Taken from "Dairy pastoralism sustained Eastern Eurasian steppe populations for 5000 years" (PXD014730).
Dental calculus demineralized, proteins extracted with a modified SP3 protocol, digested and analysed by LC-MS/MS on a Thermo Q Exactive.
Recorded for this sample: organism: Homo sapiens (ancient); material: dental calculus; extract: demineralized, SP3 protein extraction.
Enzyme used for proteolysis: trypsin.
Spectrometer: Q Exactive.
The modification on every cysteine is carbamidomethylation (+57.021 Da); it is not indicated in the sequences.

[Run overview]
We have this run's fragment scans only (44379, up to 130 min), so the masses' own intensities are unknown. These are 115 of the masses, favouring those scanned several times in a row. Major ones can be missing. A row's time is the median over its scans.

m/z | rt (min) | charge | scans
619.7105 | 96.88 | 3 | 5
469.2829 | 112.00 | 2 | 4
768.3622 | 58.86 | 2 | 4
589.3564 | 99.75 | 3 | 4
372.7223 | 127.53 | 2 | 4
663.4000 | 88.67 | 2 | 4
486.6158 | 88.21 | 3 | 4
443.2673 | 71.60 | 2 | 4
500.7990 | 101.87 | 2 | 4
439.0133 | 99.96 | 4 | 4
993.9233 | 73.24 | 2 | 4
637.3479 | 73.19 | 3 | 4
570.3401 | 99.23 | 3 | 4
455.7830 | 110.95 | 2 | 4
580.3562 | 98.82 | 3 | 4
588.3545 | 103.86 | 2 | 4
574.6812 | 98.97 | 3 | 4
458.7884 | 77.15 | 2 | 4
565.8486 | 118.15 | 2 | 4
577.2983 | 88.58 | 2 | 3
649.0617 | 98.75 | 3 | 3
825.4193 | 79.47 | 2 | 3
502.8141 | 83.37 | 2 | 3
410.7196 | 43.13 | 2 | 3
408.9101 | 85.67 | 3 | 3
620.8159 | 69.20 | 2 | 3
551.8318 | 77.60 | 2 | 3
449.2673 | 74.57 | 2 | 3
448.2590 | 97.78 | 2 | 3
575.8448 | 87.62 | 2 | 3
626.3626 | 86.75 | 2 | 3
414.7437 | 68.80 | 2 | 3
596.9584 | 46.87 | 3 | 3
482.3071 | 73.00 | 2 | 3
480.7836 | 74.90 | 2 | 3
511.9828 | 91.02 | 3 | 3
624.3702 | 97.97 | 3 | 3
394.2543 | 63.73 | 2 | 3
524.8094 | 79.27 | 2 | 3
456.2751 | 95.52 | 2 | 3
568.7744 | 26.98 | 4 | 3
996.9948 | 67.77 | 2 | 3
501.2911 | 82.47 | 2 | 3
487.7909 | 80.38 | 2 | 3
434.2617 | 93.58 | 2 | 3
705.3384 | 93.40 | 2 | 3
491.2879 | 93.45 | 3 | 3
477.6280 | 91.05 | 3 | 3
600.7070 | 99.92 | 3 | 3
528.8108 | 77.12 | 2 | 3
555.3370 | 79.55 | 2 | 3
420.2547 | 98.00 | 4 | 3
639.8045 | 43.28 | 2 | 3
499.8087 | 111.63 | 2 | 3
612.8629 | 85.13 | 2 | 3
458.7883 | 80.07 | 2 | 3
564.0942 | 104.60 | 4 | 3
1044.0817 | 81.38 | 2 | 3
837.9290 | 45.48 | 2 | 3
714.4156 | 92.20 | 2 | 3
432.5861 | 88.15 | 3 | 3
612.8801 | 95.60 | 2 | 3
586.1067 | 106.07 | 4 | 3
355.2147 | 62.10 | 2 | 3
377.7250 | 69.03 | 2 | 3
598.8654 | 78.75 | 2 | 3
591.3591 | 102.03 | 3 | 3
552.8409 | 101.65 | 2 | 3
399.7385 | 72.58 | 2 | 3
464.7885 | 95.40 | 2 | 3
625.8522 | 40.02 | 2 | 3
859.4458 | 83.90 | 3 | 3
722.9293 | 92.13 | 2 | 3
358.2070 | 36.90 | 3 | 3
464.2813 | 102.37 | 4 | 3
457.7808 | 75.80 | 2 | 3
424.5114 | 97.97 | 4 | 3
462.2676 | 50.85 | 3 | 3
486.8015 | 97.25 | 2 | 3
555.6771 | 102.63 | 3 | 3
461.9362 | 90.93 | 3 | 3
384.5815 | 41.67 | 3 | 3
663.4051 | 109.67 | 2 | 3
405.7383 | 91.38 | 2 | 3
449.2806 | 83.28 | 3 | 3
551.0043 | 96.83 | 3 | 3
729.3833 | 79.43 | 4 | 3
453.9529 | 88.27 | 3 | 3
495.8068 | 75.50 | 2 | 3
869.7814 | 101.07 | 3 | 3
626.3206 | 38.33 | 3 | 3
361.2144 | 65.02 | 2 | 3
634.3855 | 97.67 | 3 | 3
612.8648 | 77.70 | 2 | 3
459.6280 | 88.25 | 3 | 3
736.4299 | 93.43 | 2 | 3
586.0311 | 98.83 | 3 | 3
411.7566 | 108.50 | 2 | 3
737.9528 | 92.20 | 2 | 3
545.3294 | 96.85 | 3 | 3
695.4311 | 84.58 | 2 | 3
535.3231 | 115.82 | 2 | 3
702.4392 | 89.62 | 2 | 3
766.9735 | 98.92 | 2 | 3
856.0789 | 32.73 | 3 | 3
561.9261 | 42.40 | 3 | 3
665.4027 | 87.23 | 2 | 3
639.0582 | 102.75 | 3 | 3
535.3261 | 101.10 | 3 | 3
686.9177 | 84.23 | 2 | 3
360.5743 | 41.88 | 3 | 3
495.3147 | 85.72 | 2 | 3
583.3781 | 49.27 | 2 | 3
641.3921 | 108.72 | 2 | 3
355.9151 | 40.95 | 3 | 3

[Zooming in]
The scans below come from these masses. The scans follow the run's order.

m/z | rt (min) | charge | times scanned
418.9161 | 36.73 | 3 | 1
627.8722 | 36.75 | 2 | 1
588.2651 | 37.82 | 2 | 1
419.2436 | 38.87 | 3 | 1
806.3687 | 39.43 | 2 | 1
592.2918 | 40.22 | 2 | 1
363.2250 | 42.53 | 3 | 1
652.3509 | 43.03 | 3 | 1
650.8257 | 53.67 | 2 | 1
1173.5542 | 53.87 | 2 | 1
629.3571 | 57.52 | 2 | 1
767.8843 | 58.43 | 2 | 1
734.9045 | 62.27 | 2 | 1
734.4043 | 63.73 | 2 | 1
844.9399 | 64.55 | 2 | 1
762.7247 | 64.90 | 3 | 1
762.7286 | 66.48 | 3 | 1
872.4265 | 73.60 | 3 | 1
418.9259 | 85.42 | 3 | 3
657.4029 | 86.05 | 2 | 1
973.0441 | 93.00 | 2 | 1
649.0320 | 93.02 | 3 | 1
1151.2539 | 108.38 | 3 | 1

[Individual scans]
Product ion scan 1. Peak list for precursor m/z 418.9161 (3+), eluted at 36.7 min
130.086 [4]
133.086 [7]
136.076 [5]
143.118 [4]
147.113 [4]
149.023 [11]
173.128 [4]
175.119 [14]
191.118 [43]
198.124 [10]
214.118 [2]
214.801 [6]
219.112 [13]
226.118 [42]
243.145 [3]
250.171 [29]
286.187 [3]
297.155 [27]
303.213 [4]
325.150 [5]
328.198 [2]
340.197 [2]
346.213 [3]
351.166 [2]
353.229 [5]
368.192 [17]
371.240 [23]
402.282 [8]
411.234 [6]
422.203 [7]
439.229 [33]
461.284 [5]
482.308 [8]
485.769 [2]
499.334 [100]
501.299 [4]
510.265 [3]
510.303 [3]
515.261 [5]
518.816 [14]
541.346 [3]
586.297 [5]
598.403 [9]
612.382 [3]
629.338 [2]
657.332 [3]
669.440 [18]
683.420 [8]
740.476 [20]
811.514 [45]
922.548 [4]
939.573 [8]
What it could be:
  FAPQAAAVPVRK | 0.99
What each peak is: y(4) = 499.334, y(8) = 811.514, a(2) = 191.118, internal PQ = 226.118, internal PQAAA = 439.229, y(4)(2+) = 250.171, internal APQ = 297.155, y(7) = 740.476, y(6) = 669.440, internal APQA = 368.192, y(10)(2+) = 518.816, b(2) = 219.112, internal PQ-CO = 198.124, y(5) = 598.403, y(9) = 939.573, y(3) = 402.282, y(4)-NH3 = 482.308, b(6) = 586.297, b(5) = 515.261, internal PVR = 353.229, y(1) = 147.113, y(2) = 303.213, y(9)-NH3 = 922.548, y(1)-NH3 = 130.086, b(7) = 657.332, y(10)-NH3(2+) = 510.303, y(2)-NH3 = 286.187, y(10)(3+) = 346.213, internal AAA = 214.118, a(7) = 629.338

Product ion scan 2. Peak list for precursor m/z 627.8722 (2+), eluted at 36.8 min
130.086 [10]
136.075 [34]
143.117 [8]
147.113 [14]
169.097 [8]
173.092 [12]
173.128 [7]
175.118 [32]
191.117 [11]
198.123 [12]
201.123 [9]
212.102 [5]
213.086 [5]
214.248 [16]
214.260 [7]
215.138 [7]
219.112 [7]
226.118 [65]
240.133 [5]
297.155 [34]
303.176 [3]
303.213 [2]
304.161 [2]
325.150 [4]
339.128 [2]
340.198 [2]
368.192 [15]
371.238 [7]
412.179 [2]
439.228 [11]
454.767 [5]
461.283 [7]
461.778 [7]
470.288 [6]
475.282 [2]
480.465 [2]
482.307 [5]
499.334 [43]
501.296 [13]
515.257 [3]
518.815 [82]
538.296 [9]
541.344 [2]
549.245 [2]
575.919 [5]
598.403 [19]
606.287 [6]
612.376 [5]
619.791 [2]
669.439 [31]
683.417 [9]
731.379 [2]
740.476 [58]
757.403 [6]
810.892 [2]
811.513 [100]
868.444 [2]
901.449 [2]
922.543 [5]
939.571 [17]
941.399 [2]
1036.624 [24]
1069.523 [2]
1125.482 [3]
The same neutral mass as scan 1, in a different charge state and at about the same time. The peaks in common include scan 1's y(2), y(4), y(5), y(6), y(7), y(8), y(9) and y(10)(2+).
What it could be:
  FAPQAAAVPVRK | 0.99
What each peak is: y(8) = 811.513, y(10)(2+) = 518.815, internal PQ = 226.118, y(7) = 740.476, y(4) = 499.334, internal APQ = 297.155, y(6) = 669.439, y(10) = 1036.624, y(5) = 598.403, y(9) = 939.571, internal APQA = 368.192, y(1) = 147.113, internal PQ-CO = 198.123, internal PQAAA = 439.228, a(2) = 191.117, y(1)-NH3 = 130.086, internal PQAAAV = 538.296, internal AP = 169.097, y(9)-NH3(2+) = 461.778, b(2) = 219.112, y(9)(2+) = 470.288, y(4)-NH3 = 482.307, y(9)-NH3 = 922.543, b(5) = 515.257, y(2) = 303.213

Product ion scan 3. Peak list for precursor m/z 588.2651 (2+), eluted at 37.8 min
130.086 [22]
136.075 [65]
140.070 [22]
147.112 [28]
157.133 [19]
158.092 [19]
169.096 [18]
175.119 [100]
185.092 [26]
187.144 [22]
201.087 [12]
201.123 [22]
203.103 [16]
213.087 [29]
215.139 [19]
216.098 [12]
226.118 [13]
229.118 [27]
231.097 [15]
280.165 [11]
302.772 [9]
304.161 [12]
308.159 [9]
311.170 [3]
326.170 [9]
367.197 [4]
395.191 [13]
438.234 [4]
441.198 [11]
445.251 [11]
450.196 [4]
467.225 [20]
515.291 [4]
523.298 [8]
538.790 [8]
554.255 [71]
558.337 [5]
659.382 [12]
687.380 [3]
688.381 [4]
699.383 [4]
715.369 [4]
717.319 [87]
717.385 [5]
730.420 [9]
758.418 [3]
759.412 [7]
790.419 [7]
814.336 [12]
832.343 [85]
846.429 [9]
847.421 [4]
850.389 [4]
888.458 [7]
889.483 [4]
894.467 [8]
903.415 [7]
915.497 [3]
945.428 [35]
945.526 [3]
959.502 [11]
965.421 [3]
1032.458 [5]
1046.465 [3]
What it could be:
  ETLDYSYER | 0.99
What each peak is: y(1) = 175.119, y(5) = 717.319, y(6) = 832.343, y(4) = 554.255, imm(Y) = 136.075, y(7) = 945.428, b(2)-H2O = 213.087, internal LD = 229.118, internal LD-CO = 201.123, internal TL-CO = 187.144, y(3) = 467.225, y(1)-NH3 = 158.092, internal TL = 215.139, a(2) = 203.103, b(2) = 231.097, y(6)-H2O = 814.336, y(2) = 304.161, b(4)-H2O = 441.198, b(3)-H2O = 326.170, y(3)-NH3 = 450.196

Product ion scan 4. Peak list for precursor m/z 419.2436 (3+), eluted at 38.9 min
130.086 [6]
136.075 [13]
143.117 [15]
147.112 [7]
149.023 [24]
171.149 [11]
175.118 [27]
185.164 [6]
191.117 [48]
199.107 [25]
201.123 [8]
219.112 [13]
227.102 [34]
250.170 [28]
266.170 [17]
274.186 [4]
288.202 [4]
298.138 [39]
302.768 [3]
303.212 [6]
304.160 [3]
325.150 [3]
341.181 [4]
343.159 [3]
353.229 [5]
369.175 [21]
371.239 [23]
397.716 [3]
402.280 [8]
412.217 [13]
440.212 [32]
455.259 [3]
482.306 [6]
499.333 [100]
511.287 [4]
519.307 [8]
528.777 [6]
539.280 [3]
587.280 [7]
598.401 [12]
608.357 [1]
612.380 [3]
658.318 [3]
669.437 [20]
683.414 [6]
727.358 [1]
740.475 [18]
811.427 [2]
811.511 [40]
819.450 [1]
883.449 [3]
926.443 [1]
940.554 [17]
Relative to scan 2, this peptide measures about 0.98 Da heavier. The peaks in common include scan 2's b(2), y(1), y(2), y(4), y(5), y(6), y(7) and y(8). Moved by the same mass, divided by the ion's charge: scan 2's y(9) to 940.554, y(10)(2+) to 519.307.
What it could be:
  FAPQ(+0.98)AAAVPVRK | 0.99
What each peak is: y(4) = 499.333, a(2) = 191.117, y(8) = 811.511, internal APQ(+0.98) = 298.138, internal PQ(+0.98) = 227.102, internal PQ(+0.98)AAA = 440.212, y(4)(2+) = 250.170, internal PQ(+0.98)-CO = 199.107, internal APQ(+0.98)A = 369.175, y(6) = 669.437, y(7) = 740.475, y(9) = 940.554, b(2) = 219.112, y(5) = 598.401, y(3) = 402.280, y(10)(2+) = 519.307, y(1) = 147.112, b(6) = 587.280, y(1)-NH3 = 130.086, y(2) = 303.212, y(4)-NH3 = 482.306, internal PVR = 353.229, b(7) = 658.318, internal PQ(+0.98)AAAV = 539.280, internal Q(+0.98)AAA = 343.159

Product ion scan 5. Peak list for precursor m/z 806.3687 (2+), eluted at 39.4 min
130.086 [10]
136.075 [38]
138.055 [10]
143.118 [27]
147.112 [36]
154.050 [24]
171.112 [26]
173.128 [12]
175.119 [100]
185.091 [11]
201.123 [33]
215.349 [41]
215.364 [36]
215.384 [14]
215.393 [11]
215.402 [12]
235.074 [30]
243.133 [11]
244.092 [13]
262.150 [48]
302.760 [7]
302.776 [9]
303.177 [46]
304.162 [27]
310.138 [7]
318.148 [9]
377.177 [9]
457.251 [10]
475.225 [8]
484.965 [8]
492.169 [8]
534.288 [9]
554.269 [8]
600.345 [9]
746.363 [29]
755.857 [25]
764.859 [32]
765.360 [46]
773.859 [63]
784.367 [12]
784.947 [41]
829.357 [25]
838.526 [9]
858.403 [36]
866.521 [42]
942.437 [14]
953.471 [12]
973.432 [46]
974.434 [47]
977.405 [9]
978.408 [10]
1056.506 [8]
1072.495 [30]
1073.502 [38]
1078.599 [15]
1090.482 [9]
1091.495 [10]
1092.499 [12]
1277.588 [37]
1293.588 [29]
What it could be: unknown

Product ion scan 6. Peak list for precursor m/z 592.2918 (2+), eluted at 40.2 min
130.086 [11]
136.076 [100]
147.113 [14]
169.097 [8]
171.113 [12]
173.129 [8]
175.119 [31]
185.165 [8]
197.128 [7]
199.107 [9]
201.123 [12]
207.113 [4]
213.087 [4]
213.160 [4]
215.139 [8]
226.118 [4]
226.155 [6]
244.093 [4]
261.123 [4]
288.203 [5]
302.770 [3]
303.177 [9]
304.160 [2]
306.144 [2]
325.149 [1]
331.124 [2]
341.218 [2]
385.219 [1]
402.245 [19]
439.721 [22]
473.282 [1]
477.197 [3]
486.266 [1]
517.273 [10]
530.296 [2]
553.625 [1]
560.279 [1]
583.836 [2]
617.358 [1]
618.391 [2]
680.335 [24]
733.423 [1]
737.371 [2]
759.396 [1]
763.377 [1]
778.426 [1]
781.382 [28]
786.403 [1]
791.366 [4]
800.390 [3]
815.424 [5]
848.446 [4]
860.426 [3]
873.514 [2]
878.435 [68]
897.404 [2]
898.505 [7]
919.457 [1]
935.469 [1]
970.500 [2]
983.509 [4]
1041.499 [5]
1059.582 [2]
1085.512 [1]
What it could be:
  AAYPTYDVGAR | 0.99
What each peak is: imm(Y) = 136.076, y(8) = 878.435, y(1) = 175.119, y(7) = 781.382, y(6) = 680.335, y(8)(2+) = 439.721, y(4) = 402.245, internal PT-CO = 171.113, y(5) = 517.273, internal PT = 199.107, y(3) = 303.177, y(9) = 1041.499, internal YP = 261.123, internal PTYD = 477.197, y(8)-H2O = 860.426, b(3) = 306.144, y(4)-NH3 = 385.219, y(7)-H2O = 763.377

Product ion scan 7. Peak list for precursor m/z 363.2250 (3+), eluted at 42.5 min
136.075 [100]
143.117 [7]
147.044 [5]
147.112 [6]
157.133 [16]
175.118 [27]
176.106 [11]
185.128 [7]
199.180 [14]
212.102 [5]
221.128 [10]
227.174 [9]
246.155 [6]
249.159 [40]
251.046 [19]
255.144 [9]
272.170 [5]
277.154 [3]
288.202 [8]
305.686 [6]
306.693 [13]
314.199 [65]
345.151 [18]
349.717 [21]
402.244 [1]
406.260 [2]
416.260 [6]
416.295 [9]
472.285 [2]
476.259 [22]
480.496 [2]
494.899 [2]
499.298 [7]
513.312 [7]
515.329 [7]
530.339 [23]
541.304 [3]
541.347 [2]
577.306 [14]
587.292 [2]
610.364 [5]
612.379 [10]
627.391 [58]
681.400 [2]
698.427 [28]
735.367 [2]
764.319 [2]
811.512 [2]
What it could be:
  YIIAPNKLR | 0.99
What each peak is: imm(Y) = 136.075, y(5)(2+) = 314.199, y(5) = 627.391, a(2) = 249.159, y(6) = 698.427, y(1) = 175.118, y(4) = 530.339, y(6)(2+) = 349.717, internal IA-CO = 157.133, internal II-CO = 199.180, internal II = 227.174, y(3) = 416.295, y(2) = 288.202, internal IA = 185.128, y(4)-NH3 = 513.312, y(5)-NH3(2+) = 305.686, internal PN = 212.102, y(5)-NH3 = 610.364, b(2) = 277.154, y(7) = 811.512, y(7)(2+) = 406.260, y(6)-NH3 = 681.400

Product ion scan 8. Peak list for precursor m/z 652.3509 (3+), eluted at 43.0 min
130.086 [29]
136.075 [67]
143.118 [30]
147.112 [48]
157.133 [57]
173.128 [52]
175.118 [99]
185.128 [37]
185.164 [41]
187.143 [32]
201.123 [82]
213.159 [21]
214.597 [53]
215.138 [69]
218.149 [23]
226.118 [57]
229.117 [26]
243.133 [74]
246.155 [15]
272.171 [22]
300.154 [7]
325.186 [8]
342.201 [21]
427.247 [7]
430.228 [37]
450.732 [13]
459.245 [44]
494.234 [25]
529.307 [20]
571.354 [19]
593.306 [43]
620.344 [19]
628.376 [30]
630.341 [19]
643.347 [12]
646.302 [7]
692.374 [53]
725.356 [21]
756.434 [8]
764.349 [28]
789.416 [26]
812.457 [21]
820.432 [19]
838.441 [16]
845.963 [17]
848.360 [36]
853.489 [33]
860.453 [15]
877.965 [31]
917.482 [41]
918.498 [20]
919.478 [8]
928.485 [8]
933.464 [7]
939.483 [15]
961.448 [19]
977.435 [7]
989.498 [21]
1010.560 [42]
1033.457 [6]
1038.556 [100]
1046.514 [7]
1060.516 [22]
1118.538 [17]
What it could be:
  VTITRPGSPEPQVVTM(+15.99)AR | 0.99
What each peak is: b(10) = 1038.556, y(1) = 175.118, b(2) = 201.123, y(6) = 692.374, a(2) = 173.128, y(8)(2+) = 459.245, y(5) = 593.306, a(10) = 1010.560, y(8) = 917.482, y(8)-CH4SO = 853.489, y(16)(2+) = 877.965, y(6)-CH4SO = 628.376, y(4) = 494.234, b(8) = 812.457, y(5)-CH4SO = 529.307, b(5) = 571.354, y(7) = 820.432, y(16)-CH4SO(2+) = 845.963, y(2) = 246.155, y(8)-NH3(2+) = 450.732, y(7)-CH4SO = 756.434, internal PQV = 325.186, y(17)-H2O(2+) = 919.478, y(17)(2+) = 928.485, y(8)-CH4SO(2+) = 427.247

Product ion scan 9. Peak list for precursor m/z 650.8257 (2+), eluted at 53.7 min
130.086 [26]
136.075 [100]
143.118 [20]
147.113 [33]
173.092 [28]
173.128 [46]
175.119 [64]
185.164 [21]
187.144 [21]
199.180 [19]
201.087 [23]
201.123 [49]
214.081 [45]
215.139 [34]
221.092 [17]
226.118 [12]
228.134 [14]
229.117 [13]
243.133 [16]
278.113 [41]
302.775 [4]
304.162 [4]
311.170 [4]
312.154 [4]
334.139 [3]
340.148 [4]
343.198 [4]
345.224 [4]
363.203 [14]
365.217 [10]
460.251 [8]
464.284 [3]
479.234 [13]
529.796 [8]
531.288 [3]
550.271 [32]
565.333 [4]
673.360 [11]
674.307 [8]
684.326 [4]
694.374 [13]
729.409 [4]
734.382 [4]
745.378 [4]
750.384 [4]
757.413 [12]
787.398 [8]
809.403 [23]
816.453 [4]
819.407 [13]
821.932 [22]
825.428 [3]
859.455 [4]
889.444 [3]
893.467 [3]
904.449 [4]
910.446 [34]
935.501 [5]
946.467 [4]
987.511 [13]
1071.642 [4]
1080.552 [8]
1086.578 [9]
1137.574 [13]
What it could be:
  YGGLTN(+0.98)ETVAFK | 0.99
What each peak is: imm(Y) = 136.075, b(3) = 278.113, y(8) = 910.446, y(1) = 147.113, y(1)-NH3 = 130.086, y(7) = 809.403, b(2) = 221.092, internal GGL = 228.134, y(6) = 694.374, y(11) = 1137.574, y(3) = 365.217, y(10) = 1080.552, y(5) = 565.333, y(4) = 464.284

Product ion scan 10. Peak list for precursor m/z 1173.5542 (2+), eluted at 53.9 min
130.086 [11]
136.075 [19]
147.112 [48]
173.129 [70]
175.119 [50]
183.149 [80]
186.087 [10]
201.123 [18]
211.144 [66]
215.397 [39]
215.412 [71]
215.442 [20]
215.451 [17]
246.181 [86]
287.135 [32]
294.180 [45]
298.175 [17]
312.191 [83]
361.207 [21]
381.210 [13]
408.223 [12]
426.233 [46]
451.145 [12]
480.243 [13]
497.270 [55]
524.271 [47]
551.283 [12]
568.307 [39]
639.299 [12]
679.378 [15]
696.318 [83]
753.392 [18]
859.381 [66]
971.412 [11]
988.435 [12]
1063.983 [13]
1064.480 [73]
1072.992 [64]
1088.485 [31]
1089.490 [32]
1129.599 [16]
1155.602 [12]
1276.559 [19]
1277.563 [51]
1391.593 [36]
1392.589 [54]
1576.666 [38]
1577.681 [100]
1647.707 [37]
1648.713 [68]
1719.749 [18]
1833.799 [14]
What it could be:
  SIPLTNAAGQDSTTQYGDYDVK selected as M+2 | 0.90
  SIPLTN(+0.98)AAGQDSTTQYGDYDVK selected as M+1 | 0.05
What each peak is (first sequence): y(14) iso1 = 1577.681, y(2) = 246.181, internal PLT = 312.191, y(6) = 696.318, y(20)-NH3(2+) iso1 = 1064.480, a(2) = 173.129, y(15) iso1 = 1648.713, y(7) = 859.381, internal PLTNA = 497.270, y(12) iso1 = 1392.589, y(11) iso1 = 1277.563, y(1) = 147.112, y(4) = 524.271, internal PLTN = 426.233, internal PLT-H2O = 294.180, internal PLTNAA = 568.307, y(14) = 1576.666, y(15) = 1647.707, y(12) = 1391.593, y(9) iso1 = 1089.490, internal TNA = 287.135, y(9) = 1088.485, y(3) = 361.207, y(11) = 1276.559, imm(Y) = 136.075, b(2) = 201.123, b(3) = 298.175, b(7)-H2O = 679.378, y(20)-NH3(2+) = 1063.983, internal GDYD = 451.145, y(5) = 639.299, y(1)-NH3 = 130.086

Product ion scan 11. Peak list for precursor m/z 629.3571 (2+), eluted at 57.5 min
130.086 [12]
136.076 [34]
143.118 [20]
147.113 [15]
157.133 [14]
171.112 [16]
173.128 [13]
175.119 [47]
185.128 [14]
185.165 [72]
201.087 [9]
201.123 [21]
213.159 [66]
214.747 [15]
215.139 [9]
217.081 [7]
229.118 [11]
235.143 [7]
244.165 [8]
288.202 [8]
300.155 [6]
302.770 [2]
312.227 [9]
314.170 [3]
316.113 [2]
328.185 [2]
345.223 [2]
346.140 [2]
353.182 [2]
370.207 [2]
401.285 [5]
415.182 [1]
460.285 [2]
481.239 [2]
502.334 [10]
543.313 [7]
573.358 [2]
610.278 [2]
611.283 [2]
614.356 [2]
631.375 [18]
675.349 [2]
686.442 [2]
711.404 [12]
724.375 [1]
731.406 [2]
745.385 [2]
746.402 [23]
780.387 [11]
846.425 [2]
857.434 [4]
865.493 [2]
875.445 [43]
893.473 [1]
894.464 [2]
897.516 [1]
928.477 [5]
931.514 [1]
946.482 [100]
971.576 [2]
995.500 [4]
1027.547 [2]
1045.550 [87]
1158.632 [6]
What it could be:
  VLVAEDETLIR | 0.99
What each peak is: y(8) = 946.482, y(9) = 1045.550, a(2) = 185.165, b(2) = 213.159, y(1) = 175.119, y(7) = 875.445, y(6) = 746.402, internal VA-CO = 143.118, y(5) = 631.375, internal VA = 171.112, y(4) = 502.334, internal TL = 215.139, b(3) = 312.227, internal AE = 201.087, y(2) = 288.202, internal VAE = 300.155, y(10) = 1158.632, y(3) = 401.285, y(8)-H2O = 928.477, y(9)-H2O = 1027.547, internal AED = 316.113, y(5)-NH3 = 614.356, internal VAED = 415.182

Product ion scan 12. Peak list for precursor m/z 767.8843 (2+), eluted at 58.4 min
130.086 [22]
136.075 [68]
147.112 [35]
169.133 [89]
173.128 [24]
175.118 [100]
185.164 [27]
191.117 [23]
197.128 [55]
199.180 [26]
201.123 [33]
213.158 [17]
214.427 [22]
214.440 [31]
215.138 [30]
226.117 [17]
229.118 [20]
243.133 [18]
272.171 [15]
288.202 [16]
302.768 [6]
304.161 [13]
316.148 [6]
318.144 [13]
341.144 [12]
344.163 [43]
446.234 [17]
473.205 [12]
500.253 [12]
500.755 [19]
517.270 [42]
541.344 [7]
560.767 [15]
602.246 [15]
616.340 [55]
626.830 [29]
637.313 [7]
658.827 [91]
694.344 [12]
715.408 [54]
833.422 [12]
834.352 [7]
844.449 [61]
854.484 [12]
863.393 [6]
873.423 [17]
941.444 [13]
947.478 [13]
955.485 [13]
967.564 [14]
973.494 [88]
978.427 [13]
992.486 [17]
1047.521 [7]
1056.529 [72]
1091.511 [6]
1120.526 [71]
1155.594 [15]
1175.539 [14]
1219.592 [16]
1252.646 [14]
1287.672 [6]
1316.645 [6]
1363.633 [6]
What it could be:
  FAPVM(+15.99)EEVVAAAER | 0.99
What each peak is: y(1) = 175.118, y(12)(2+) = 658.827, internal PV-CO = 169.133, y(9) = 973.494, y(10)-CH4SO = 1056.529, y(10) = 1120.526, y(8) = 844.449, y(6) = 616.340, internal PV = 197.128, y(7) = 715.408, internal PVM(+15.99) = 344.163, y(5) = 517.270, internal EV-CO = 201.123, y(12)-CH4SO(2+) = 626.830, a(2) = 191.117, internal EV = 229.118, y(4) = 446.234, y(11) = 1219.592, y(10)(2+) = 560.767, y(11)-CH4SO = 1155.594, internal PVM(+15.99)EE = 602.246, y(12)-CH4SO = 1252.646, y(2) = 304.161, y(9)-H2O = 955.485, y(13)(2+) = 694.344, internal PVM(+15.99)E = 473.205, y(12) = 1316.645

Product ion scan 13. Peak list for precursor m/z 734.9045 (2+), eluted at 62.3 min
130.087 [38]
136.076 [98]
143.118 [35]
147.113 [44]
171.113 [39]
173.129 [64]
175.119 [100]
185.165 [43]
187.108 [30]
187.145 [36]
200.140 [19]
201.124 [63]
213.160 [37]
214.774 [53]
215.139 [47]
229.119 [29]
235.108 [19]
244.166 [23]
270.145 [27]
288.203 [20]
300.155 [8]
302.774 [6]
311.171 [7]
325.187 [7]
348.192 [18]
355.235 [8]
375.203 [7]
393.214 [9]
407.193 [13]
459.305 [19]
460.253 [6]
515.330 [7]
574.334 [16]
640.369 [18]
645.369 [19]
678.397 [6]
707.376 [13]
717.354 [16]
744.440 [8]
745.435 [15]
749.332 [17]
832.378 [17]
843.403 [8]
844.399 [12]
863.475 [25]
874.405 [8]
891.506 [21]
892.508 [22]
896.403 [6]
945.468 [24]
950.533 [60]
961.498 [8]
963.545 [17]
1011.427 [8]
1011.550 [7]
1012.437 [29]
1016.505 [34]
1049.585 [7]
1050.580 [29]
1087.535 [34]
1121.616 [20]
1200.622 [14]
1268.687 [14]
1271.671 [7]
What it could be:
  SLFASAFVADGVRK selected as M+1 | 0.99
What each peak is: a(2) = 173.129, b(2) = 201.124, y(1) = 147.113, y(1)-NH3 = 130.087, y(10) iso1 = 1050.580, y(8) iso1 = 892.508, y(8) = 891.506, y(4) = 459.305, y(6) = 645.369, b(3) = 348.192, y(5) = 574.334, y(7) = 744.440, y(10) = 1049.585

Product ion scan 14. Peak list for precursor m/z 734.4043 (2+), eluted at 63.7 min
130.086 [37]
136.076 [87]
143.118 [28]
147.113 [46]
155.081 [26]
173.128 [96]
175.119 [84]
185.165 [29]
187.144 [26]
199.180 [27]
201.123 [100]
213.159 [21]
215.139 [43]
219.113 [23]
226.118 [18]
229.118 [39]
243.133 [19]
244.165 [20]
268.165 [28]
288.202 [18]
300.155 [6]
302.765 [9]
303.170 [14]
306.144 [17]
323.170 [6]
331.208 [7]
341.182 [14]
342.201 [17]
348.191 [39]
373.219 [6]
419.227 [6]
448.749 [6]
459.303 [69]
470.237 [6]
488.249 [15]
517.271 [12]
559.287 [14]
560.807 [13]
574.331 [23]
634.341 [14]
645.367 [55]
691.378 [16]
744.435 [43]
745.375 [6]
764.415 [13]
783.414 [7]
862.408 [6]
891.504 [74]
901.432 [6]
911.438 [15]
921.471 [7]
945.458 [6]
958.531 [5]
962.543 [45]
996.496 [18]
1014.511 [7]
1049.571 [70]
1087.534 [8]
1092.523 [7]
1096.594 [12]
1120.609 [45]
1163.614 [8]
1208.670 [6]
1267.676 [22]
What it could be:
  SLFASAFVADGVRK | 0.99
What each peak is: b(2) = 201.123, a(2) = 173.128, y(8) = 891.504, y(10) = 1049.571, y(4) = 459.303, y(6) = 645.367, y(1) = 147.113, y(11) = 1120.609, y(9) = 962.543, y(7) = 744.435, b(3) = 348.191, y(1)-NH3 = 130.086, y(5) = 574.331, internal FA = 219.113, y(12) = 1267.676, internal FAS = 306.144, b(5)-H2O = 488.249, b(6)-H2O = 559.287, y(12)(2+) = 634.341, y(11)(2+) = 560.807, b(4) = 419.227

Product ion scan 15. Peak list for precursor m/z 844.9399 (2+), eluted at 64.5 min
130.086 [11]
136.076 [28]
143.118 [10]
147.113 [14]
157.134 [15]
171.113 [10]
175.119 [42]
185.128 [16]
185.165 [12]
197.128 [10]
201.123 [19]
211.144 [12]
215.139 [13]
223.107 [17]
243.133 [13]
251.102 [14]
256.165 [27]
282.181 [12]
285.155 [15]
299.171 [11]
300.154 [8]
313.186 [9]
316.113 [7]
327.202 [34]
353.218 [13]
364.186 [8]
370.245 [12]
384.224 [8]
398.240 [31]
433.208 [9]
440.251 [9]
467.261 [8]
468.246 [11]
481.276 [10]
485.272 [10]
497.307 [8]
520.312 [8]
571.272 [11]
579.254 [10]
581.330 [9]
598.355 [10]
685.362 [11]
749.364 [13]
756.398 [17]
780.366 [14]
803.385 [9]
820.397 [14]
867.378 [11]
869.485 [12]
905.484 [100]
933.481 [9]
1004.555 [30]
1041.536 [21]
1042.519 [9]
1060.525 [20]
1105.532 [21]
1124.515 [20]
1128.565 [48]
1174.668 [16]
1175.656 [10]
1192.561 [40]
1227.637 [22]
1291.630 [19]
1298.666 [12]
What it could be:
  AALAAVSGDLAAVEQM(+15.99)R | 0.99
What each peak is: y(11)-CH4SO = 1128.565, y(1) = 175.119, y(11) = 1192.561, b(4) = 327.202, b(5) = 398.240, b(3) = 256.165, y(12)-CH4SO = 1227.637, y(10) = 1105.532, y(10)-CH4SO = 1041.536, y(12) = 1291.630, y(7)-CH4SO = 756.398, y(7) = 820.397, y(6) = 749.364, y(8)-CH4SO = 869.485, a(5) = 370.245, y(13)-CH4SO = 1298.666, y(6)-CH4SO = 685.362, y(4) = 579.254, y(8) = 933.481, internal DLA = 300.154, b(6) = 497.307

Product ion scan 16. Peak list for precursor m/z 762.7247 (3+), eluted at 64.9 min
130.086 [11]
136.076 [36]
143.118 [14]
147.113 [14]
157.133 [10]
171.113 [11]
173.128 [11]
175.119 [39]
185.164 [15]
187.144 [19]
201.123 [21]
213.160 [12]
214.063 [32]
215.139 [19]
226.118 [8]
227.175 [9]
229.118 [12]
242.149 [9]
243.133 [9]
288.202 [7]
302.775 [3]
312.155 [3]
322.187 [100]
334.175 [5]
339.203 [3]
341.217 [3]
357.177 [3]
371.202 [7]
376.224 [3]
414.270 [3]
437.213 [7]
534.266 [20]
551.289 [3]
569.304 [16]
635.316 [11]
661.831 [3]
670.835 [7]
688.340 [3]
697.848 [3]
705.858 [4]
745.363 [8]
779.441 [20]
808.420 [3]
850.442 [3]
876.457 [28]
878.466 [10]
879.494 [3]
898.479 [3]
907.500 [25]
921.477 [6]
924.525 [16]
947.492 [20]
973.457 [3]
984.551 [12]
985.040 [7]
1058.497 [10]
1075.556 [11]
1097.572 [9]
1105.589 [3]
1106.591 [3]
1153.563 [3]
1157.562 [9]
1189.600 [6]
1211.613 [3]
What it could be:
  VDRPTPLQW(+3.99)NQAIQTPDFR | 0.90
What each peak is: y(2) = 322.187, y(1) = 175.119, y(7) = 876.457, b(8) = 907.500, y(4) = 534.266, b(7) = 779.441, y(8) = 947.492, b(5) = 569.304, y(5) = 635.316, y(9) = 1075.556, b(9) = 1097.572, internal LQ = 242.149, y(6)-H2O = 745.363, b(4)-NH3(2+) = 226.118, y(3) = 437.213, b(3) = 371.202, y(10) = 1189.600, b(12)(2+) = 705.858, internal PLQ = 339.203, b(10) = 1211.613, b(11)-NH3(2+) = 661.831, b(5)-H2O = 551.289

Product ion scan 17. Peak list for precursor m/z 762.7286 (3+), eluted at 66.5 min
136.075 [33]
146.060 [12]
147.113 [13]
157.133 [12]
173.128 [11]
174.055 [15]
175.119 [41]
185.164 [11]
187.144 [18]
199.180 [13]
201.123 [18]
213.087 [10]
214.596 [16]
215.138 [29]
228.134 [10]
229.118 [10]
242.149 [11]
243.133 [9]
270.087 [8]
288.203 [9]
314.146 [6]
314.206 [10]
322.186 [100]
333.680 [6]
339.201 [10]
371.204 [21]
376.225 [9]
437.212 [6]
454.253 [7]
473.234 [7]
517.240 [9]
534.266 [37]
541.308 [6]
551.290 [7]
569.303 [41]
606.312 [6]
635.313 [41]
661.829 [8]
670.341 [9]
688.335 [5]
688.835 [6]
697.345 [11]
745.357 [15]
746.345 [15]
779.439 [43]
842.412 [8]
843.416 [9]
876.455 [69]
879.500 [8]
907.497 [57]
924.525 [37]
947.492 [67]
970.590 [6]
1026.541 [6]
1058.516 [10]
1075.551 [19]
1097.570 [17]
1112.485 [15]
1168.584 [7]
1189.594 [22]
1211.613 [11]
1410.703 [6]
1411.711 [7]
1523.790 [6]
The same precursor as scan 16, but 2 min later. The peaks in common include that scan's y(2), y(3), y(4), y(5), y(7), y(8), y(9) and y(10).
What it could be:
  VDRPTPLQW(+3.99)NQAIQTPDFR | 0.90
What each peak is: y(2) = 322.186, y(7) = 876.455, y(8) = 947.492, b(8) = 907.497, b(7) = 779.439, y(1) = 175.119, y(5) = 635.313, b(5) = 569.303, y(4) = 534.266, y(10) = 1189.594, b(3) = 371.204, y(9) = 1075.551, b(9) = 1097.570, y(6)-NH3 = 746.345, y(6)-H2O = 745.357, b(12)-NH3(2+) = 697.345, b(10) = 1211.613, internal LQ = 242.149, y(9)-NH3 = 1058.516, internal PD = 213.087, internal PLQ = 339.201, b(11)(2+) = 670.341, y(4)-NH3 = 517.240, a(8) = 879.500, b(11)-NH3(2+) = 661.829, b(8)(2+) = 454.253, b(5)-H2O = 551.290, b(12) iso1 = 1411.711, b(10)(2+) = 606.312, b(12) = 1410.703, a(5) = 541.308, b(6)(2+) = 333.680, y(3) = 437.212, internal NQA = 314.146, b(13) = 1523.790

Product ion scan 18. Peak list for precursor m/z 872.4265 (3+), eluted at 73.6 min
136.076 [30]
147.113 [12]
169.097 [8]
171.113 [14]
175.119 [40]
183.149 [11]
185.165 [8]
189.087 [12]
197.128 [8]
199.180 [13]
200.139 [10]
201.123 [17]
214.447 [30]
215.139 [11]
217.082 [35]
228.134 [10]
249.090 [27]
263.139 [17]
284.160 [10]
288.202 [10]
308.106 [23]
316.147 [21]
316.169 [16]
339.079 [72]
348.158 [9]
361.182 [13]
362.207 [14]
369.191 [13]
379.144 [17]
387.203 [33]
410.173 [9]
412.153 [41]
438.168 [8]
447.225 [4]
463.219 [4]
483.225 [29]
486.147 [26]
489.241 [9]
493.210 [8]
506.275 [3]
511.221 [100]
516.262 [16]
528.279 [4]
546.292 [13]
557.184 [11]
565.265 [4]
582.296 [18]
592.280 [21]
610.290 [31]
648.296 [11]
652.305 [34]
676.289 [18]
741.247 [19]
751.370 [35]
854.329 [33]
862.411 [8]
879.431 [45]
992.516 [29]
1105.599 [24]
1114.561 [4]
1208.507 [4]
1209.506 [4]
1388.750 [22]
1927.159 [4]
What it could be:
  SEVFTTAEDNQPAVMIQVYQGER selected as M+3 | 0.85
  SEVFTTAEDN(+0.98)QPAVMIQVYQGER selected as M+2 | 0.05
What each peak is (first sequence): y(7) = 879.431, y(1) = 175.119, y(6) = 751.370, b(2) = 217.082, y(5) = 652.305, imm(Y) = 136.076, y(8) = 992.516, b(3) = 316.147, y(3) = 361.182, a(2) = 189.087, y(4) = 489.241, y(7)-NH3 = 862.411, b(4) = 463.219

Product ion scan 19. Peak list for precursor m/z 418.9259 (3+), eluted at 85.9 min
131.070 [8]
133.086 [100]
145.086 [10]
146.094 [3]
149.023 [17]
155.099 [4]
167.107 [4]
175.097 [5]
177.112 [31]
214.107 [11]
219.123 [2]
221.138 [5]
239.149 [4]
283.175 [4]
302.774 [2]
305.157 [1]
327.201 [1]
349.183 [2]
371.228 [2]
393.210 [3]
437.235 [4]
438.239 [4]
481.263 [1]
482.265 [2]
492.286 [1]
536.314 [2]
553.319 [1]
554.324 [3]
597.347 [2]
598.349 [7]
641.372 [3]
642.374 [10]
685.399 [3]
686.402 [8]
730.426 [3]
What it could be: no confident match

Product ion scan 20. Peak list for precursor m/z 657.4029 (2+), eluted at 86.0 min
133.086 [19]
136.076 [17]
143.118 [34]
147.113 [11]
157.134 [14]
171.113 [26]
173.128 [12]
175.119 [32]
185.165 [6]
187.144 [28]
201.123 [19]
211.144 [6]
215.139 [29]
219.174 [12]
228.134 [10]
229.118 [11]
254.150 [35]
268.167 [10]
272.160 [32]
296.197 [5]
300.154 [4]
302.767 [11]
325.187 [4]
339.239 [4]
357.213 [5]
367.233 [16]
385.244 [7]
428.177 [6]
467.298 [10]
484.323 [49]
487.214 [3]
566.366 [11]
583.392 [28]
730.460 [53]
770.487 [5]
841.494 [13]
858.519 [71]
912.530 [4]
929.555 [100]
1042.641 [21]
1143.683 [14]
What it could be:
  AVTLAQFVPIVR | 0.99
What each peak is: y(8) = 929.555, y(7) = 858.519, y(6) = 730.460, y(4) = 484.323, b(3)-H2O = 254.150, a(2) = 143.118, b(3) = 272.160, y(1) = 175.119, internal TL = 215.139, y(5) = 583.392, internal TL-CO = 187.144, b(2) = 171.113, y(9) = 1042.641, internal VT = 201.123, b(4)-H2O = 367.233, y(10) = 1143.683, y(7)-NH3 = 841.494, internal VT-CO = 173.128, y(5)-NH3 = 566.366, y(4)-NH3 = 467.298, b(4) = 385.244, internal PI = 211.144, y(8)-NH3 = 912.530

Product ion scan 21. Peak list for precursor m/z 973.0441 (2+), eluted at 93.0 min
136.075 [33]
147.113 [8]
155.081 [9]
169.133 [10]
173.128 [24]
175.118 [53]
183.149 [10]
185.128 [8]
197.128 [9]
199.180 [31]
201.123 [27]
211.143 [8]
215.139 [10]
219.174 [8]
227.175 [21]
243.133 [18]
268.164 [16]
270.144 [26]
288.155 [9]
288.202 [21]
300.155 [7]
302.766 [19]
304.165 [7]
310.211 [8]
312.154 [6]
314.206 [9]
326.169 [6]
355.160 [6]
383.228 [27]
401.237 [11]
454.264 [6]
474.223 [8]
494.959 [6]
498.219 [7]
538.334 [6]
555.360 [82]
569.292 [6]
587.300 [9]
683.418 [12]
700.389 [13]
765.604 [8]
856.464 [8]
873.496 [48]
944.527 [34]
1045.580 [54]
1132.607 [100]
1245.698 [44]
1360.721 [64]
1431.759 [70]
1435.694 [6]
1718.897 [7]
What it could be:
  LLSSLADLSTAW(+3.99)QPAVLR | 0.90
What each peak is: y(10) = 1132.607, y(5) = 555.360, y(13) = 1431.759, y(12) = 1360.721, y(9) = 1045.580, y(1) = 175.118, y(7) = 873.496, y(11) = 1245.698, y(8) = 944.527, a(2) = 199.180, b(4)-H2O = 383.228, internal LS = 201.123, internal LSS-H2O = 270.144, internal LS-CO = 173.128, y(2) = 288.202, b(2) = 227.175, internal PAV = 268.164, b(7) = 700.389, y(6) = 683.418, b(4) = 401.237, b(3) = 314.206, internal LSS = 288.155, internal LA = 185.128, y(7)-NH3 = 856.464, y(16) = 1718.897, internal LAD = 300.155, y(5)-NH3 = 538.334

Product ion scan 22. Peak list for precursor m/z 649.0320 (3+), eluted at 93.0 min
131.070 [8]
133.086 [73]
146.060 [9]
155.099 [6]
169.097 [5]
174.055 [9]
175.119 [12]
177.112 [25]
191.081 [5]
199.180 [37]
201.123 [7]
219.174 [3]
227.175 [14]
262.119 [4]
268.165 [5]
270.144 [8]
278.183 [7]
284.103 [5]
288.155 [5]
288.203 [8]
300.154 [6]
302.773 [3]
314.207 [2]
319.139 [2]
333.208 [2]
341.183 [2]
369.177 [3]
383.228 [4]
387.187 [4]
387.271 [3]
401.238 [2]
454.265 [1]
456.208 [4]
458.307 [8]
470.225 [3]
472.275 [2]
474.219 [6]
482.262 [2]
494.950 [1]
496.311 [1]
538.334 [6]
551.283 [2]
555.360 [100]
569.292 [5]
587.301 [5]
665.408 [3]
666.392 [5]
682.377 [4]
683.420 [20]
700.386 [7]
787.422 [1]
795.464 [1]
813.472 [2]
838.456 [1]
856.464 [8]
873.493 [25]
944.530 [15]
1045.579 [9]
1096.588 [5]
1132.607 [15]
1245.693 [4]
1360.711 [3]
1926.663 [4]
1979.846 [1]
Same neutral mass as scan 21, in a different charge state and at about the same time. Shared peaks include scan 21's y(5), y(6), y(7), y(8), y(9), y(10), y(11) and y(12).
What it could be:
  LLSSLADLSTAW(+3.99)QPAVLR | 0.90
What each peak is: y(5) = 555.360, a(2) = 199.180, y(7) = 873.493, y(6) = 683.420, y(8) = 944.530, y(10) = 1132.607, b(2) = 227.175, y(1) = 175.119, y(9) = 1045.579, y(4) = 458.307, y(7)-NH3 = 856.464, y(2) = 288.203, internal LSS-H2O = 270.144, b(7) = 700.386, y(5)(2+) = 278.183, internal LS = 201.123, y(5)-NH3 = 538.334, internal LAD = 300.154, y(6)-NH3 = 666.392, internal PA = 169.097, internal PAV = 268.165, internal LSS = 288.155, y(11) = 1245.693, internal SLAD = 387.187, b(4)-H2O = 383.228, internal AW(+3.99) = 262.119, b(7)-H2O = 682.377, y(12) = 1360.711, y(3) = 387.271, b(4) = 401.238, b(8) = 813.472, b(3) = 314.207, internal W(+3.99)Q = 319.139, b(5)-H2O = 496.311, b(8)-H2O = 795.464

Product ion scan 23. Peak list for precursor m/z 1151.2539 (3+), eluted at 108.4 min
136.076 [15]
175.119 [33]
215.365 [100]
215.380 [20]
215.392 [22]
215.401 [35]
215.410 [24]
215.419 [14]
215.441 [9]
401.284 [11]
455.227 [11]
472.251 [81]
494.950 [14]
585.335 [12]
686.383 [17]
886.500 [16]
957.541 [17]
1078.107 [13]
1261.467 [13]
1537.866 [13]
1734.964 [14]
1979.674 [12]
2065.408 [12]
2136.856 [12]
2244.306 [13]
What it could be:
  ANPSM(+15.99)FN(+0.98)GIVVDYYGAPTPLQQLASLTIPEAR selected as M+1 | 0.25
  ANPSM(+15.99)FNGIVVDYYGAPTPLQQLASLTIPEAR selected as M+2 | 0.20
  ANP(+15.99)SMFNGIVVDYYGAPTPLQQLASLTIPEAR selected as M+2 | 0.05
What each peak is (first sequence): y(4) = 472.251, y(1) = 175.119, y(9) = 957.541, y(6) = 686.383, y(8) = 886.500, imm(Y) = 136.076, y(16) = 1734.964, y(5) = 585.335, y(4)-NH3 = 455.227

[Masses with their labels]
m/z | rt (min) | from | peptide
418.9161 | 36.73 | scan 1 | FAPQAAAVPVRK
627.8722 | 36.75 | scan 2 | FAPQAAAVPVRK
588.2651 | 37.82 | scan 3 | ETLDYSYER
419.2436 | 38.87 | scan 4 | FAPQ(+0.98)AAAVPVRK
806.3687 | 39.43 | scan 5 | unknown
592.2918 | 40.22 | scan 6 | AAYPTYDVGAR
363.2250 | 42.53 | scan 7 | YIIAPNKLR
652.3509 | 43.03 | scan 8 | VTITRPGSPEPQVVTM(+15.99)AR
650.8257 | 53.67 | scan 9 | YGGLTN(+0.98)ETVAFK
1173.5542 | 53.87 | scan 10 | SIPLTNAAGQDSTTQYGDYDVK selected as M+2
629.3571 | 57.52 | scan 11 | VLVAEDETLIR
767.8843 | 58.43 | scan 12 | FAPVM(+15.99)EEVVAAAER
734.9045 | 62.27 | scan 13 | SLFASAFVADGVRK selected as M+1
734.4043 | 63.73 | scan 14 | SLFASAFVADGVRK
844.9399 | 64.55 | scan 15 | AALAAVSGDLAAVEQM(+15.99)R
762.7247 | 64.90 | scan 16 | VDRPTPLQW(+3.99)NQAIQTPDFR
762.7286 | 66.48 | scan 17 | VDRPTPLQW(+3.99)NQAIQTPDFR
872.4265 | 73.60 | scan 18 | SEVFTTAEDNQPAVMIQVYQGER selected as M+3
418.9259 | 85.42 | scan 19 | likely a PEG-type polymer or detergent, one of a series with steps of C2H4O
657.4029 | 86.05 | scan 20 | AVTLAQFVPIVR
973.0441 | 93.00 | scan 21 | LLSSLADLSTAW(+3.99)QPAVLR
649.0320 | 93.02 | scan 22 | LLSSLADLSTAW(+3.99)QPAVLR
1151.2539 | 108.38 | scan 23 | ANPSM(+15.99)FN(+0.98)GIVVDYYGAPTPLQQLASLTIPEAR selected as M+1 (only a guess)